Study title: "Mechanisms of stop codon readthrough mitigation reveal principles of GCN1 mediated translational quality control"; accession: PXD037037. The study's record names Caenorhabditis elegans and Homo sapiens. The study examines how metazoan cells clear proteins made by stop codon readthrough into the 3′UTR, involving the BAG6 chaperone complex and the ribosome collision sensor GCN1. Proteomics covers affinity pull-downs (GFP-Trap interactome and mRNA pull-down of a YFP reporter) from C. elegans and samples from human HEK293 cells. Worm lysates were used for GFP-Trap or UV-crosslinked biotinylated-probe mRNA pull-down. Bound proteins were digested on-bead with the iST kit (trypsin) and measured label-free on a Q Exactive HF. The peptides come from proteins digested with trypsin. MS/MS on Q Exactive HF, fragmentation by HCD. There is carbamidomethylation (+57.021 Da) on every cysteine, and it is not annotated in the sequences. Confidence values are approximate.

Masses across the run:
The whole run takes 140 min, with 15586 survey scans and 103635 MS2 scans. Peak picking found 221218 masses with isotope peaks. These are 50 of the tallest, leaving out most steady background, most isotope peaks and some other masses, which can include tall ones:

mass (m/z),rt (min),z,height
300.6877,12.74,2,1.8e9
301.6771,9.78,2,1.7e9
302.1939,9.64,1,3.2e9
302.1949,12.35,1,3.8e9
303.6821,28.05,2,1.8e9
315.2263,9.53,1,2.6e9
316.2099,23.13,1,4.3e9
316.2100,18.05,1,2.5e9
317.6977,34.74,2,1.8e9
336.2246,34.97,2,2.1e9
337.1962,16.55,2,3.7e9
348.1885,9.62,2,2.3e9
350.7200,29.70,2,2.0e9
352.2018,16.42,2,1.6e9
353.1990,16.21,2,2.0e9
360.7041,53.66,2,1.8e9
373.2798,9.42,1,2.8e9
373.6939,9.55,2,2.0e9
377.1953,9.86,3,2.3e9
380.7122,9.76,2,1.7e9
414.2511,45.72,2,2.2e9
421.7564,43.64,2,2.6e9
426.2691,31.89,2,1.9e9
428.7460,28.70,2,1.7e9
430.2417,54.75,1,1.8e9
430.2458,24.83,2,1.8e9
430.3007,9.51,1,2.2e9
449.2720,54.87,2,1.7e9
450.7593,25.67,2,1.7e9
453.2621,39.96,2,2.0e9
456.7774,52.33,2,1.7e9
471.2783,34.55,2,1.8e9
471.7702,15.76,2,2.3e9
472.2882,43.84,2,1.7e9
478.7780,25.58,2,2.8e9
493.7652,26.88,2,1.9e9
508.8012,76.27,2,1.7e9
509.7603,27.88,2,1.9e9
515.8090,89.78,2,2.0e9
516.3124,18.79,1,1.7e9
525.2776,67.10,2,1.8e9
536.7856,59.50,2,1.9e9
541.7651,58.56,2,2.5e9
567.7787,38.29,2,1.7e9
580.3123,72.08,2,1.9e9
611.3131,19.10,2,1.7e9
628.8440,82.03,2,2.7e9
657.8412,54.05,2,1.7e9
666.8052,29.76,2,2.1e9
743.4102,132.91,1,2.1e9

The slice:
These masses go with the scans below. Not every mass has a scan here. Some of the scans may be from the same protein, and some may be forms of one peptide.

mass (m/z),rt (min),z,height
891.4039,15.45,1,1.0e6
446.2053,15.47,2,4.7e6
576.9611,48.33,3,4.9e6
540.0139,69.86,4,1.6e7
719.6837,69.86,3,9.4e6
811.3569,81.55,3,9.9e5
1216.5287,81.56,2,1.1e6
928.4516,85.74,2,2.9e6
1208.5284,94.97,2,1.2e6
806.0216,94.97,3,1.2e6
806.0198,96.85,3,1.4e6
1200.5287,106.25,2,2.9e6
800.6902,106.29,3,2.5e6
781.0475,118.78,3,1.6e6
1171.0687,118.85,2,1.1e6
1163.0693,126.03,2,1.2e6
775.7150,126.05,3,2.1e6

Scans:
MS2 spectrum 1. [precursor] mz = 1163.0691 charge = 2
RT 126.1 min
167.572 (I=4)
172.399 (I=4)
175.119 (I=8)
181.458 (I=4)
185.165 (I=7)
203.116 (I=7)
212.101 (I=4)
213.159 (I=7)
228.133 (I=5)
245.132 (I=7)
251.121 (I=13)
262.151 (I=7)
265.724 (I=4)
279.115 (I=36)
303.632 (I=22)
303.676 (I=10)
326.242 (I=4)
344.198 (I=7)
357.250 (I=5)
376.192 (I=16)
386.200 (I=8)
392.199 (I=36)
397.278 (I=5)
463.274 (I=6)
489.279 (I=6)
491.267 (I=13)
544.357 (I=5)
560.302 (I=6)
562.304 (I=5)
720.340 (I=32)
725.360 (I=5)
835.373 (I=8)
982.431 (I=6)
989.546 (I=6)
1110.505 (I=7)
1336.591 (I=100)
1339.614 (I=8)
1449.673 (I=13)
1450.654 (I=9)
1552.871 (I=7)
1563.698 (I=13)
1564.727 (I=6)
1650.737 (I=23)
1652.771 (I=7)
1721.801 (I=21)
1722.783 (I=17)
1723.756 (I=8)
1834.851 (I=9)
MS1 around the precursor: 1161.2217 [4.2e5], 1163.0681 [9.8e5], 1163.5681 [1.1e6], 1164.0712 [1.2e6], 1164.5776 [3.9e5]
Sequences that fit:
1. FMLVLASNLPEQFDCAINSR [0.99]
Protein: ATPase family AAA domain-containing protein 3B (ATAD3B, Q5T9A4, Homo sapiens)
Peak assignments:
167.572 (I=4) = ?
172.399 (I=4) = ?
175.119 (I=8) = y1
181.458 (I=4) = ?
185.165 (I=7) = int LV-CO
203.116 (I=7) = ?
212.101 (I=4) = ?
213.159 (I=7) = int LV
228.133 (I=5) = int NL
245.132 (I=7) = int ML
251.121 (I=13) = a2
262.151 (I=7) = y2
265.724 (I=4) = ?
279.115 (I=36) = b2
303.632 (I=22) = ?
303.676 (I=10) = ?
326.242 (I=4) = int LVL
344.198 (I=7) = int MLV
357.250 (I=5) = ?
376.192 (I=16) = y3
386.200 (I=8) = int LASN
392.199 (I=36) = b3
397.278 (I=5) = int LVLA
463.274 (I=6) = a4
489.279 (I=6) = y4
491.267 (I=13) = b4
544.357 (I=5) = ?
560.302 (I=6) = ?
562.304 (I=5) = ?
720.340 (I=32) = y6
725.360 (I=5) = ?
835.373 (I=8) = y7
982.431 (I=6) = y8
989.546 (I=6) = b9
1110.505 (I=7) = y9
1336.591 (I=100) = y11
1339.614 (I=8) = ?
1449.673 (I=13) = y12
1450.654 (I=9) = ?
1552.871 (I=7) = ?
1563.698 (I=13) = y13
1564.727 (I=6) = ?
1650.737 (I=23) = y14
1652.771 (I=7) = ?
1721.801 (I=21) = y15
1722.783 (I=17) = ?
1723.756 (I=8) = ?
1834.851 (I=9) = y16

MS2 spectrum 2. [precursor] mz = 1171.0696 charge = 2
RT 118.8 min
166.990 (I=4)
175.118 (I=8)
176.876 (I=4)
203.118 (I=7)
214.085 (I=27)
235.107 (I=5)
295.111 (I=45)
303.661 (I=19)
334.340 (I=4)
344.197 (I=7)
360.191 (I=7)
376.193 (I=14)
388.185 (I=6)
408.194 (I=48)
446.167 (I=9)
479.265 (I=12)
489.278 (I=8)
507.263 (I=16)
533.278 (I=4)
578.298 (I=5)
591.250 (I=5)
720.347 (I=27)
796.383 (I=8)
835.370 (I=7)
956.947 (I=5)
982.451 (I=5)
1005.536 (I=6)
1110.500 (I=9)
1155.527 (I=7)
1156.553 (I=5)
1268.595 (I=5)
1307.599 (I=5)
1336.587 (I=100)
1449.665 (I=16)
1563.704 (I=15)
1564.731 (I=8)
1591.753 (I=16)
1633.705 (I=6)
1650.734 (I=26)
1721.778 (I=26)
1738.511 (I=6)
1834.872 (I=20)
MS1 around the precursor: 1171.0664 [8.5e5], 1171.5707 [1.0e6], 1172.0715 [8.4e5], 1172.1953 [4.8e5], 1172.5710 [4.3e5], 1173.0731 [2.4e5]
Compared with scan 1, the neutral mass is about 16.00 Da heavier. The peaks in common include that scan's y8, y9, y11, y12, y13, y14, y15 and y16. Moved by the same mass: that scan's b2 to 295.111, b3 to 408.194, b4 to 507.263, b9 to 1005.536.
Sequences that fit:
1. FM(ox)LVLASNLPEQFDCAINSR [0.99]
Protein: ATPase family AAA domain-containing protein 3B (ATAD3B, Q5T9A4, Homo sapiens)
Peak assignments:
166.990 (I=4) = ?
175.118 (I=8) = y1
176.876 (I=4) = ?
203.118 (I=7) = ?
214.085 (I=27) = ?
235.107 (I=5) = ?
295.111 (I=45) = b2
303.661 (I=19) = ?
334.340 (I=4) = ?
344.197 (I=7) = b3-CH4SO
360.191 (I=7) = int M(ox)LV
376.193 (I=14) = y3
388.185 (I=6) = ?
408.194 (I=48) = b3
446.167 (I=9) = ?
479.265 (I=12) = a4
489.278 (I=8) = y4
507.263 (I=16) = b4
533.278 (I=4) = ?
578.298 (I=5) = ?
591.250 (I=5) = ?
720.347 (I=27) = y6
796.383 (I=8) = ?
835.370 (I=7) = y7
956.947 (I=5) = ?
982.451 (I=5) = y8
1005.536 (I=6) = b9
1110.500 (I=9) = y9
1155.527 (I=7) = ?
1156.553 (I=5) = ?
1268.595 (I=5) = ?
1307.599 (I=5) = ?
1336.587 (I=100) = y11
1449.665 (I=16) = y12
1563.704 (I=15) = y13
1564.731 (I=8) = ?
1591.753 (I=16) = ?
1633.705 (I=6) = y14-NH3
1650.734 (I=26) = y14
1721.778 (I=26) = y15
1738.511 (I=6) = ?
1834.872 (I=20) = y16

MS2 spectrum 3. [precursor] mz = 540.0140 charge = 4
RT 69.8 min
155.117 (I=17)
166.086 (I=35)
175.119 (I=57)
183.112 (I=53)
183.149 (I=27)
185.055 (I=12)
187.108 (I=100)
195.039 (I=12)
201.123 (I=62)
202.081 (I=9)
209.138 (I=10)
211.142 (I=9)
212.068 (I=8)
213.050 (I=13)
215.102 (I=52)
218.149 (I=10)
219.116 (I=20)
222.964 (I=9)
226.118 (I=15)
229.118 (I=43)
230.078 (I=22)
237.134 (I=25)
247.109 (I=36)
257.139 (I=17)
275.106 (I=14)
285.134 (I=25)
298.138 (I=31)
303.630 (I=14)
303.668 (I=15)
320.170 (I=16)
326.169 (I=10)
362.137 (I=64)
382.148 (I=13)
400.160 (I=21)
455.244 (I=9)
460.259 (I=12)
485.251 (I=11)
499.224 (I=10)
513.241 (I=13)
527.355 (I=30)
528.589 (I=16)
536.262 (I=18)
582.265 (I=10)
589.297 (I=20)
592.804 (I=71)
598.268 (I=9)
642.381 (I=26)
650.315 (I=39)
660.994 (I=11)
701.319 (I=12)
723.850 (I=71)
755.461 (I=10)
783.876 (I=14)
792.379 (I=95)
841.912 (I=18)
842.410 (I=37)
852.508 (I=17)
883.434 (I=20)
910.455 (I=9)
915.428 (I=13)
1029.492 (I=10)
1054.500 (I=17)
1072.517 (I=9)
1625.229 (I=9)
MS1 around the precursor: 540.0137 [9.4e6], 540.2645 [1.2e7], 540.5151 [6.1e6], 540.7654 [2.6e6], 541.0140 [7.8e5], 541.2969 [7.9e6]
Sequences that fit:
1. IDVM(ox)VHFDLPQQEERER [0.99]
Protein: ATPase family AAA domain-containing protein 3B (ATAD3B, Q5T9A4, Homo sapiens)
Peak assignments:
155.117 (I=17) = ?
166.086 (I=35) = ?
175.119 (I=57) = y1
183.112 (I=53) = ?
183.149 (I=27) = ?
185.055 (I=12) = ?
187.108 (I=100) = ?
195.039 (I=12) = ?
201.123 (I=62) = a2
202.081 (I=9) = ?
209.138 (I=10) = ?
211.142 (I=9) = ?
212.068 (I=8) = ?
213.050 (I=13) = ?
215.102 (I=52) = ?
218.149 (I=10) = ?
219.116 (I=20) = ?
222.964 (I=9) = ?
226.118 (I=15) = ?
229.118 (I=43) = b2
230.078 (I=22) = ?
237.134 (I=25) = ?
247.109 (I=36) = ?
257.139 (I=17) = ?
275.106 (I=14) = ?
285.134 (I=25) = ?
298.138 (I=31) = ?
303.630 (I=14) = ?
303.668 (I=15) = ?
320.170 (I=16) = ?
326.169 (I=10) = int DLP
362.137 (I=64) = int DVM(ox)
382.148 (I=13) = ?
400.160 (I=21) = int HFD
455.244 (I=9) = ?
460.259 (I=12) = y3
485.251 (I=11) = ?
499.224 (I=10) = ?
513.241 (I=13) = int HFDL
527.355 (I=30) = ?
528.589 (I=16) = y12+++
536.262 (I=18) = y8++
582.265 (I=10) = ?
589.297 (I=20) = y4
592.804 (I=71) = y9++
598.268 (I=9) = ?
642.381 (I=26) = ?
650.315 (I=39) = y10++
660.994 (I=11) = ?
701.319 (I=12) = y5-NH3
723.850 (I=71) = y11++
755.461 (I=10) = ?
783.876 (I=14) = ?
792.379 (I=95) = y12++
841.912 (I=18) = y13++
842.410 (I=37) = ?
852.508 (I=17) = ?
883.434 (I=20) = y14-CH4SO++
910.455 (I=9) = ?
915.428 (I=13) = y14++
1029.492 (I=10) = ?
1054.500 (I=17) = ?
1072.517 (I=9) = ?
1625.229 (I=9) = ?

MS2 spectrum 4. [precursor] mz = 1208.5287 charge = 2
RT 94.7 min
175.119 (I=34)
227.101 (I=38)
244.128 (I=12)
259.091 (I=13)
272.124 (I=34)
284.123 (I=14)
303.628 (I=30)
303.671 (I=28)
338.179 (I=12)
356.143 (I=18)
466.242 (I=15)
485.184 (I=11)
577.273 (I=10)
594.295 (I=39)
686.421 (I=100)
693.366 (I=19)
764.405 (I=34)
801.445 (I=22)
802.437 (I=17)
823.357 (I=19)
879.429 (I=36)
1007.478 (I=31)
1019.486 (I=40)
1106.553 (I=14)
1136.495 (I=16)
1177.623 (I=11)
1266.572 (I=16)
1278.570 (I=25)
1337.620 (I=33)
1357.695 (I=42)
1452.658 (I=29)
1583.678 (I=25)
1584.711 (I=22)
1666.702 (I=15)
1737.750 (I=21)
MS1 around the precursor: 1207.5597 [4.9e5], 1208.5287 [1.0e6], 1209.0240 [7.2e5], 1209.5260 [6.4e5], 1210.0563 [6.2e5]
Sequences that fit:
1. DGVLTEAM(ox)MDACVQDAVQQYR [0.95]
2. DGVLTEAMM(ox)DACVQDAVQQYR [0.05]
These differ only in where the modification sits.
Protein: ATPase family AAA domain-containing protein 3B (ATAD3B, Q5T9A4, Homo sapiens)
Peak assignments, taking the likeliest candidate:
175.119 (I=34) = y1
227.101 (I=38) = ?
244.128 (I=12) = a3
259.091 (I=13) = ?
272.124 (I=34) = b3
284.123 (I=14) = ?
303.628 (I=30) = ?
303.671 (I=28) = ?
338.179 (I=12) = y2
356.143 (I=18) = ?
466.242 (I=15) = y3
485.184 (I=11) = ?
577.273 (I=10) = y4-NH3
594.295 (I=39) = y4
686.421 (I=100) = ?
693.366 (I=19) = y5
764.405 (I=34) = y6
801.445 (I=22) = ?
802.437 (I=17) = ?
823.357 (I=19) = ?
879.429 (I=36) = y7
1007.478 (I=31) = y8
1019.486 (I=40) = ?
1106.553 (I=14) = y9
1136.495 (I=16) = ?
1177.623 (I=11) = ?
1266.572 (I=16) = y10
1278.570 (I=25) = ?
1337.620 (I=33) = y11
1357.695 (I=42) = ?
1452.658 (I=29) = y12
1583.678 (I=25) = y13
1584.711 (I=22) = ?
1666.702 (I=15) = ?
1737.750 (I=21) = y15-CH4SO

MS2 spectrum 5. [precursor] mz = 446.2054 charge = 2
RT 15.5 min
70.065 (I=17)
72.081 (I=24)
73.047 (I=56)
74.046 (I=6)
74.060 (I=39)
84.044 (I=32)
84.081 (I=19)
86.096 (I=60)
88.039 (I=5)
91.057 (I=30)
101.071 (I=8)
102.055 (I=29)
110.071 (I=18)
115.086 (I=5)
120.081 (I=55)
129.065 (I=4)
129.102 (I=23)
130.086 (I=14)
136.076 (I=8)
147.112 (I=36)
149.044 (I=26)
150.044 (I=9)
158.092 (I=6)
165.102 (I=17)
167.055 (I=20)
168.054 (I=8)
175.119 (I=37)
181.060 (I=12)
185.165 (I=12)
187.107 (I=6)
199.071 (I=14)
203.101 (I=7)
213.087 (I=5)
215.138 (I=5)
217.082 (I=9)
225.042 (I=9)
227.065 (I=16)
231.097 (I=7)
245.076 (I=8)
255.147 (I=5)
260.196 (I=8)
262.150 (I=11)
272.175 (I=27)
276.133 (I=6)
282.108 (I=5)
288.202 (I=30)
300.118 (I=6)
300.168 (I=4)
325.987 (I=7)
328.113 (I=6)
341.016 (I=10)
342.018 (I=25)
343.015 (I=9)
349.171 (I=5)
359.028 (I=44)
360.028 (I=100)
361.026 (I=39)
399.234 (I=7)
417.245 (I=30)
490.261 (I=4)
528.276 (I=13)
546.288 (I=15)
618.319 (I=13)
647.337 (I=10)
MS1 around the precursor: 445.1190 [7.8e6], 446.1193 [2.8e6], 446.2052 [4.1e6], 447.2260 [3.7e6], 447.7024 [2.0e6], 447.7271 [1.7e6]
Sequences that fit:
1. EDTEELR [0.99]
Protein: G patch domain-containing protein 8 (GPATCH8, Q9UKJ3, Homo sapiens)
Peak assignments:
70.065 (I=17) = ?
72.081 (I=24) = ?
73.047 (I=56) = ?
74.046 (I=6) = ?
74.060 (I=39) = Imm-T
84.044 (I=32) = Imm-E-H2O
84.081 (I=19) = ?
86.096 (I=60) = Imm-L/I
88.039 (I=5) = Imm-D
91.057 (I=30) = ?
101.071 (I=8) = ?
102.055 (I=29) = a1
110.071 (I=18) = ?
115.086 (I=5) = ?
120.081 (I=55) = ?
129.065 (I=4) = ?
129.102 (I=23) = ?
130.086 (I=14) = ?
136.076 (I=8) = ?
147.112 (I=36) = ?
149.044 (I=26) = ?
150.044 (I=9) = ?
158.092 (I=6) = y1-NH3
165.102 (I=17) = ?
167.055 (I=20) = ?
168.054 (I=8) = ?
175.119 (I=37) = y1
181.060 (I=12) = ?
185.165 (I=12) = ?
187.107 (I=6) = ?
199.071 (I=14) = ?
203.101 (I=7) = ?
213.087 (I=5) = ?
215.138 (I=5) = ?
217.082 (I=9) = a2
225.042 (I=9) = ?
227.065 (I=16) = b2-H2O
231.097 (I=7) = ?
245.076 (I=8) = b2
255.147 (I=5) = ?
260.196 (I=8) = ?
262.150 (I=11) = ?
272.175 (I=27) = ?
276.133 (I=6) = ?
282.108 (I=5) = ?
288.202 (I=30) = y2
300.118 (I=6) = ?
300.168 (I=4) = ?
325.987 (I=7) = ?
328.113 (I=6) = b3-H2O
341.016 (I=10) = ?
342.018 (I=25) = ?
343.015 (I=9) = ?
349.171 (I=5) = ?
359.028 (I=44) = ?
360.028 (I=100) = ?
361.026 (I=39) = ?
399.234 (I=7) = y3-H2O
417.245 (I=30) = y3
490.261 (I=4) = ?
528.276 (I=13) = y4-H2O
546.288 (I=15) = y4
618.319 (I=13) = ?
647.337 (I=10) = y5

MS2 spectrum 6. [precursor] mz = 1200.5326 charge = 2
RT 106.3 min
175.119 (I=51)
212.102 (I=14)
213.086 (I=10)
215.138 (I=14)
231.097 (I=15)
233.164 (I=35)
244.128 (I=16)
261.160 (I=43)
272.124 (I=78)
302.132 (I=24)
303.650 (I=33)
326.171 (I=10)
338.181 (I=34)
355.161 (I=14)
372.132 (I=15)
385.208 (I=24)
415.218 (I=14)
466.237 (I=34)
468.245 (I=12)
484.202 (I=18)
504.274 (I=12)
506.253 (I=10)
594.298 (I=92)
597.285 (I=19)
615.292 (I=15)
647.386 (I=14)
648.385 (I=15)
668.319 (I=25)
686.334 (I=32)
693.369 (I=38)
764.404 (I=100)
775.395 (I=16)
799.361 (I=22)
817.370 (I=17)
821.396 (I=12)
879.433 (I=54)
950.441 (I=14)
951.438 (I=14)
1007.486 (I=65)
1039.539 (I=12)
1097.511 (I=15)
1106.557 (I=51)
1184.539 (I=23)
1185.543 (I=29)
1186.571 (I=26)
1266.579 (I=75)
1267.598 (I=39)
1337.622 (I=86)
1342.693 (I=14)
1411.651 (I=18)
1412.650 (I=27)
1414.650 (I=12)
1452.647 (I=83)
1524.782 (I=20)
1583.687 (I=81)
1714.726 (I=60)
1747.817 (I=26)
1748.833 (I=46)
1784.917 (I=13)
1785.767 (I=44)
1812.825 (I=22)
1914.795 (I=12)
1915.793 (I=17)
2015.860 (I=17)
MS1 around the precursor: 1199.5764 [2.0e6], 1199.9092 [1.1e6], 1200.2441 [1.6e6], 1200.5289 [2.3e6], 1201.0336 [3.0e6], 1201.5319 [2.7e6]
Relative to scan 4, the neutral mass is about 15.99 Da lighter. The peaks in common include scan 4's y6, y7, y8, y9, y10, y11, y12 and y13.
Sequences that fit:
1. DGVLTEAMMDACVQDAVQQYR [0.99]
Protein: ATPase family AAA domain-containing protein 3B (ATAD3B, Q5T9A4, Homo sapiens)
Peak assignments:
175.119 (I=51) = y1
212.102 (I=14) = ?
213.086 (I=10) = int TE-H2O
215.138 (I=14) = int LT
231.097 (I=15) = int TE
233.164 (I=35) = ?
244.128 (I=16) = a3
261.160 (I=43) = ?
272.124 (I=78) = b3
302.132 (I=24) = int TEA
303.650 (I=33) = ?
326.171 (I=10) = ?
338.181 (I=34) = y2
355.161 (I=14) = ?
372.132 (I=15) = ?
385.208 (I=24) = b4
415.218 (I=14) = int LTEA
466.237 (I=34) = y3
468.245 (I=12) = b5-H2O
484.202 (I=18) = ?
504.274 (I=12) = ?
506.253 (I=10) = ?
594.298 (I=92) = y4
597.285 (I=19) = b6-H2O
615.292 (I=15) = b6
647.386 (I=14) = ?
648.385 (I=15) = ?
668.319 (I=25) = b7-H2O
686.334 (I=32) = b7
693.369 (I=38) = y5
764.404 (I=100) = y6
775.395 (I=16) = ?
799.361 (I=22) = b8-H2O
817.370 (I=17) = b8
821.396 (I=12) = ?
879.433 (I=54) = y7
950.441 (I=14) = ?
951.438 (I=14) = ?
1007.486 (I=65) = y8
1039.539 (I=12) = ?
1097.511 (I=15) = ?
1106.557 (I=51) = y9
1184.539 (I=23) = ?
1185.543 (I=29) = ?
1186.571 (I=26) = ?
1266.579 (I=75) = y10
1267.598 (I=39) = ?
1337.622 (I=86) = y11
1342.693 (I=14) = ?
1411.651 (I=18) = ?
1412.650 (I=27) = ?
1414.650 (I=12) = ?
1452.647 (I=83) = y12
1524.782 (I=20) = ?
1583.687 (I=81) = y13
1714.726 (I=60) = y14
1747.817 (I=26) = ?
1748.833 (I=46) = ?
1784.917 (I=13) = ?
1785.767 (I=44) = y15
1812.825 (I=22) = ?
1914.795 (I=12) = y16
1915.793 (I=17) = y16 isotope
2015.860 (I=17) = y17

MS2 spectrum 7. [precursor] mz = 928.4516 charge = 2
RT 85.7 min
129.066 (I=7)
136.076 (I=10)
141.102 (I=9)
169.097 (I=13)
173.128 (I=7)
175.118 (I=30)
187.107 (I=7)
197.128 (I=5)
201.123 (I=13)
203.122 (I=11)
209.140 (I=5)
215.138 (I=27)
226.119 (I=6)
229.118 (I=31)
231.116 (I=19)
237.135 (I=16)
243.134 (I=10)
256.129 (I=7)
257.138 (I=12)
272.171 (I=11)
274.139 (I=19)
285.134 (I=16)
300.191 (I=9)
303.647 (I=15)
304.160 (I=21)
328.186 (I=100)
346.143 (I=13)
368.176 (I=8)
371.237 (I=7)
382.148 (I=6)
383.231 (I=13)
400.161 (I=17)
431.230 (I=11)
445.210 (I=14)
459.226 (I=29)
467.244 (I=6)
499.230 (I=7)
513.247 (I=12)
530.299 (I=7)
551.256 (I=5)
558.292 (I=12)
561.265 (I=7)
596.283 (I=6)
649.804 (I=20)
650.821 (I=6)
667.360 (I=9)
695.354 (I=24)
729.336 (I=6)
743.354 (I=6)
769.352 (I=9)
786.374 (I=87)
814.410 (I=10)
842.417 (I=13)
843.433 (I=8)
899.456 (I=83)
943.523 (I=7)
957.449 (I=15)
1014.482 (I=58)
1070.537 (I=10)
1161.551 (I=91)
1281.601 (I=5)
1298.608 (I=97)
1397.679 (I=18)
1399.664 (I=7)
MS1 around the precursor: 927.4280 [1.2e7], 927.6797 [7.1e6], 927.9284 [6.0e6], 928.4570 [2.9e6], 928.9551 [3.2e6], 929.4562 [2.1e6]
Sequences that fit:
1. IDVMVHFDLPQQEER [0.99]
Protein: ATPase family AAA domain-containing protein 3B (ATAD3B, Q5T9A4, Homo sapiens)
Peak assignments:
129.066 (I=7) = ?
136.076 (I=10) = ?
141.102 (I=9) = ?
169.097 (I=13) = ?
173.128 (I=7) = ?
175.118 (I=30) = y1
187.107 (I=7) = ?
197.128 (I=5) = ?
201.123 (I=13) = a2
203.122 (I=11) = int VM-CO
209.140 (I=5) = int VH-CO
215.138 (I=27) = ?
226.119 (I=6) = int PQ
229.118 (I=31) = b2
231.116 (I=19) = int VM
237.135 (I=16) = int VH
243.134 (I=10) = ?
256.129 (I=7) = ?
257.138 (I=12) = int HF-CO
272.171 (I=11) = ?
274.139 (I=19) = ?
285.134 (I=16) = int HF
300.191 (I=9) = a3
303.647 (I=15) = ?
304.160 (I=21) = y2
328.186 (I=100) = b3
346.143 (I=13) = int DVM
368.176 (I=8) = int MVH
371.237 (I=7) = ?
382.148 (I=6) = ?
383.231 (I=13) = ?
400.161 (I=17) = int HFD
431.230 (I=11) = a4
445.210 (I=14) = int DVMV
459.226 (I=29) = b4
467.244 (I=6) = int VMVH
499.230 (I=7) = y8-NH3++
513.247 (I=12) = int HFDL
530.299 (I=7) = a5
551.256 (I=5) = ?
558.292 (I=12) = b5
561.265 (I=7) = y4
596.283 (I=6) = ?
649.804 (I=20) = y10++
650.821 (I=6) = ?
667.360 (I=9) = a6
695.354 (I=24) = b6
729.336 (I=6) = ?
743.354 (I=6) = ?
769.352 (I=9) = y6-NH3
786.374 (I=87) = y6
814.410 (I=10) = ?
842.417 (I=13) = b7
843.433 (I=8) = ?
899.456 (I=83) = y7
943.523 (I=7) = ?
957.449 (I=15) = b8
1014.482 (I=58) = y8
1070.537 (I=10) = b9
1161.551 (I=91) = y9
1281.601 (I=5) = ?
1298.608 (I=97) = y10
1397.679 (I=18) = y11
1399.664 (I=7) = ?

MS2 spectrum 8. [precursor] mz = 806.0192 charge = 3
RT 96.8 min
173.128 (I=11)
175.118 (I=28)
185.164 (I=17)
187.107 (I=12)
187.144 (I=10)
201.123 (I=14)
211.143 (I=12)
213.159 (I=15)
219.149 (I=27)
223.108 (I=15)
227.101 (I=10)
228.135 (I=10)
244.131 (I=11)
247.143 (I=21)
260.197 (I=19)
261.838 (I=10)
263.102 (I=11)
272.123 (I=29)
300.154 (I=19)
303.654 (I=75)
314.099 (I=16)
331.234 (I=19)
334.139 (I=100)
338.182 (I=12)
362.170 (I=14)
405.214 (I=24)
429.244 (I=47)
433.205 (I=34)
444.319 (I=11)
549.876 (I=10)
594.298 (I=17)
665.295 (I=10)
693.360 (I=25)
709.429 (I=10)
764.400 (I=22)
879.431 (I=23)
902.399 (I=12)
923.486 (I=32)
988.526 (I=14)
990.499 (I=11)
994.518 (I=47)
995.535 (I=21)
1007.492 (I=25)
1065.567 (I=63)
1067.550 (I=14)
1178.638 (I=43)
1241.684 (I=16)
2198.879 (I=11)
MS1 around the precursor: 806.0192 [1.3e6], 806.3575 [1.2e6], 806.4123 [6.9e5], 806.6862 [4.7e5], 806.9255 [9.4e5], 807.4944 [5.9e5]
Sequences that fit:
1. DGVLTEAM(ox)MDACVQDAVQQYR [0.50]
2. DGVLTEAMM(ox)DACVQDAVQQYR [0.40]
These differ only in where the modification sits.
Protein: ATPase family AAA domain-containing protein 3B (ATAD3B, Q5T9A4, Homo sapiens)
Peak assignments, taking the likeliest candidate:
173.128 (I=11) = ?
175.118 (I=28) = y1
185.164 (I=17) = ?
187.107 (I=12) = ?
187.144 (I=10) = ?
201.123 (I=14) = ?
211.143 (I=12) = ?
213.159 (I=15) = ?
219.149 (I=27) = ?
223.108 (I=15) = ?
227.101 (I=10) = ?
228.135 (I=10) = ?
244.131 (I=11) = a3
247.143 (I=21) = ?
260.197 (I=19) = ?
261.838 (I=10) = ?
263.102 (I=11) = ?
272.123 (I=29) = b3
300.154 (I=19) = ?
303.654 (I=75) = ?
314.099 (I=16) = ?
331.234 (I=19) = ?
334.139 (I=100) = ?
338.182 (I=12) = y2
362.170 (I=14) = ?
405.214 (I=24) = ?
429.244 (I=47) = ?
433.205 (I=34) = ?
444.319 (I=11) = ?
549.876 (I=10) = ?
594.298 (I=17) = y4
665.295 (I=10) = ?
693.360 (I=25) = y5
709.429 (I=10) = ?
764.400 (I=22) = y6
879.431 (I=23) = y7
902.399 (I=12) = ?
923.486 (I=32) = ?
988.526 (I=14) = ?
990.499 (I=11) = ?
994.518 (I=47) = ?
995.535 (I=21) = ?
1007.492 (I=25) = y8
1065.567 (I=63) = ?
1067.550 (I=14) = ?
1178.638 (I=43) = ?
1241.684 (I=16) = ?
2198.879 (I=11) = ?
Apparently also in the isolation window: ADFVLAANSYDLAIK [z=2] - y2 260.197; y3 331.234; b3 334.139; b4 433.205; y4 444.319; y8 923.486; y9 994.518; y11 1178.638

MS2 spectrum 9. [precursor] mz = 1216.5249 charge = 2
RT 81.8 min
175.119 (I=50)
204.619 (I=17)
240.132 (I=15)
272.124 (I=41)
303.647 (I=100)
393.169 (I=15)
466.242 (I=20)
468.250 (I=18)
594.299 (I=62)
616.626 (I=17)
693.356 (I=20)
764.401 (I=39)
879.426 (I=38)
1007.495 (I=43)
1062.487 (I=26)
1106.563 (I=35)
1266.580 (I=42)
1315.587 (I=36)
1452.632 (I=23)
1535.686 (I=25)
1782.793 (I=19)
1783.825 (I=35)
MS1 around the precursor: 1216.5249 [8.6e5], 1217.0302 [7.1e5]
Compared with scan 4, the neutral mass is about 15.99 Da heavier. Recurring here: scan 4's y4, y5, y6, y7, y8, y9, y10 and y12.
Sequences that fit:
1. DGVLTEAM(ox)M(ox)DACVQDAVQQYR [0.99]
Protein: ATPase family AAA domain-containing protein 3B (ATAD3B, Q5T9A4, Homo sapiens)
Peak assignments:
175.119 (I=50) = y1
204.619 (I=17) = ?
240.132 (I=15) = ?
272.124 (I=41) = b3
303.647 (I=100) = ?
393.169 (I=15) = ?
466.242 (I=20) = y3
468.250 (I=18) = b5-H2O
594.299 (I=62) = y4
616.626 (I=17) = ?
693.356 (I=20) = y5
764.401 (I=39) = y6
879.426 (I=38) = y7
1007.495 (I=43) = y8
1062.487 (I=26) = ?
1106.563 (I=35) = y9
1266.580 (I=42) = y10
1315.587 (I=36) = ?
1452.632 (I=23) = y12
1535.686 (I=25) = y13-CH4SO
1782.793 (I=19) = ?
1783.825 (I=35) = ?

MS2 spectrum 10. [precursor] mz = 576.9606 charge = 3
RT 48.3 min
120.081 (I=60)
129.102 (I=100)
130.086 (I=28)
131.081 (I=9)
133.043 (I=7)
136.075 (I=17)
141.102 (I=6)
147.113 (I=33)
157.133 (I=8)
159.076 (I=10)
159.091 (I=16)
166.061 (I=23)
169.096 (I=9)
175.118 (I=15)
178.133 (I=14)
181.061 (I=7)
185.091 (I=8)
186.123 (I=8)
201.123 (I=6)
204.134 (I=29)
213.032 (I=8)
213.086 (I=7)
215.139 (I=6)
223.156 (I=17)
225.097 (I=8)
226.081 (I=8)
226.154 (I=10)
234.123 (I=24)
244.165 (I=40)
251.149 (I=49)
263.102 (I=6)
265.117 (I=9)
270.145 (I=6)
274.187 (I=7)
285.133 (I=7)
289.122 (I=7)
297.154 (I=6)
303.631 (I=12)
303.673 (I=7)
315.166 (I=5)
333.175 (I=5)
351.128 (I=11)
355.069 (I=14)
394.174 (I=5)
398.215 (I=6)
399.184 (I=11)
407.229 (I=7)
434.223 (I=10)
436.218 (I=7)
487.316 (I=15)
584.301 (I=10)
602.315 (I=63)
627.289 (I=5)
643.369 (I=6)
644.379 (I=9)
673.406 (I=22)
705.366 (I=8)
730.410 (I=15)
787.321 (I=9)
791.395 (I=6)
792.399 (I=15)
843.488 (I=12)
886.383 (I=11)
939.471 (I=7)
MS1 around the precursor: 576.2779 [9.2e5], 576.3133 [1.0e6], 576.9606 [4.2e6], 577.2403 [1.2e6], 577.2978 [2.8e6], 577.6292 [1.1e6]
Sequences that fit:
1. LHFDNCVLKPATEGK [0.99]
Protein: ATPase family AAA domain-containing protein 3B (ATAD3B, Q5T9A4, Homo sapiens)
Peak assignments:
120.081 (I=60) = Imm-F
129.102 (I=100) = y1-H2O
130.086 (I=28) = y1-NH3
131.081 (I=9) = ?
133.043 (I=7) = Imm-C(cam)
136.075 (I=17) = ?
141.102 (I=6) = ?
147.113 (I=33) = y1
157.133 (I=8) = ?
159.076 (I=10) = ?
159.091 (I=16) = ?
166.061 (I=23) = ?
169.096 (I=9) = ?
175.118 (I=15) = ?
178.133 (I=14) = ?
181.061 (I=7) = ?
185.091 (I=8) = ?
186.123 (I=8) = y2-H2O
201.123 (I=6) = ?
204.134 (I=29) = y2
213.032 (I=8) = ?
213.086 (I=7) = ?
215.139 (I=6) = ?
223.156 (I=17) = a2
225.097 (I=8) = ?
226.081 (I=8) = ?
226.154 (I=10) = ?
234.123 (I=24) = ?
244.165 (I=40) = ?
251.149 (I=49) = b2
263.102 (I=6) = ?
265.117 (I=9) = ?
270.145 (I=6) = int PAT
274.187 (I=7) = ?
285.133 (I=7) = ?
289.122 (I=7) = ?
297.154 (I=6) = ?
303.631 (I=12) = ?
303.673 (I=7) = ?
315.166 (I=5) = y3-H2O
333.175 (I=5) = y3
351.128 (I=11) = ?
355.069 (I=14) = ?
394.174 (I=5) = ?
398.215 (I=6) = b3
399.184 (I=11) = int PATE
407.229 (I=7) = ?
434.223 (I=10) = y4
436.218 (I=7) = ?
487.316 (I=15) = ?
584.301 (I=10) = y6-H2O
602.315 (I=63) = y6
627.289 (I=5) = b5
643.369 (I=6) = ?
644.379 (I=9) = ?
673.406 (I=22) = ?
705.366 (I=8) = ?
730.410 (I=15) = y7
787.321 (I=9) = b6
791.395 (I=6) = ?
792.399 (I=15) = ?
843.488 (I=12) = y8
886.383 (I=11) = b7
939.471 (I=7) = ?

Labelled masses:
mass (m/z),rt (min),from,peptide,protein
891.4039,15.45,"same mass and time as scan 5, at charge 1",EDTEELR,GPATCH8
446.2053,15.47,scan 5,EDTEELR,GPATCH8
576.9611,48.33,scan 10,LHFDNCVLKPATEGK,ATAD3B
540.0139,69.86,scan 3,IDVM(ox)VHFDLPQQEERER,ATAD3B
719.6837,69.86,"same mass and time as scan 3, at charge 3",IDVM(ox)VHFDLPQQEERER,ATAD3B
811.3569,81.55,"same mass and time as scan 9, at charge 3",DGVLTEAM(ox)M(ox)DACVQDAVQQYR,ATAD3B
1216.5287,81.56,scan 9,DGVLTEAM(ox)M(ox)DACVQDAVQQYR,ATAD3B
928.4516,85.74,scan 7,IDVMVHFDLPQQEER,ATAD3B
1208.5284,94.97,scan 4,DGVLTEAM(ox)MDACVQDAVQQYR (site uncertain),ATAD3B
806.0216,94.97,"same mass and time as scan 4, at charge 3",DGVLTEAM(ox)MDACVQDAVQQYR (site uncertain),ATAD3B
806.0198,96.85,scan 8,DGVLTEAM(ox)MDACVQDAVQQYR (site uncertain),ATAD3B
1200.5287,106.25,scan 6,DGVLTEAMMDACVQDAVQQYR,ATAD3B
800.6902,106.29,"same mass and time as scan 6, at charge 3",DGVLTEAMMDACVQDAVQQYR,ATAD3B
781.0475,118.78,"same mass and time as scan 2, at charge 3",FM(ox)LVLASNLPEQFDCAINSR,ATAD3B
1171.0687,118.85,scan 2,FM(ox)LVLASNLPEQFDCAINSR,ATAD3B
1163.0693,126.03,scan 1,FMLVLASNLPEQFDCAINSR,ATAD3B
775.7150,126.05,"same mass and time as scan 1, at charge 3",FMLVLASNLPEQFDCAINSR,ATAD3B

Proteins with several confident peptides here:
- Scans 1, 2, 3, 4, 6, 7, 8, 9 and 10: 5 peptides of ATPase family AAA domain-containing protein 3B (ATAD3B, Q5T9A4, Homo sapiens). These scans cover residues 447-483, 487-501 and 546-566 of its 648 residues.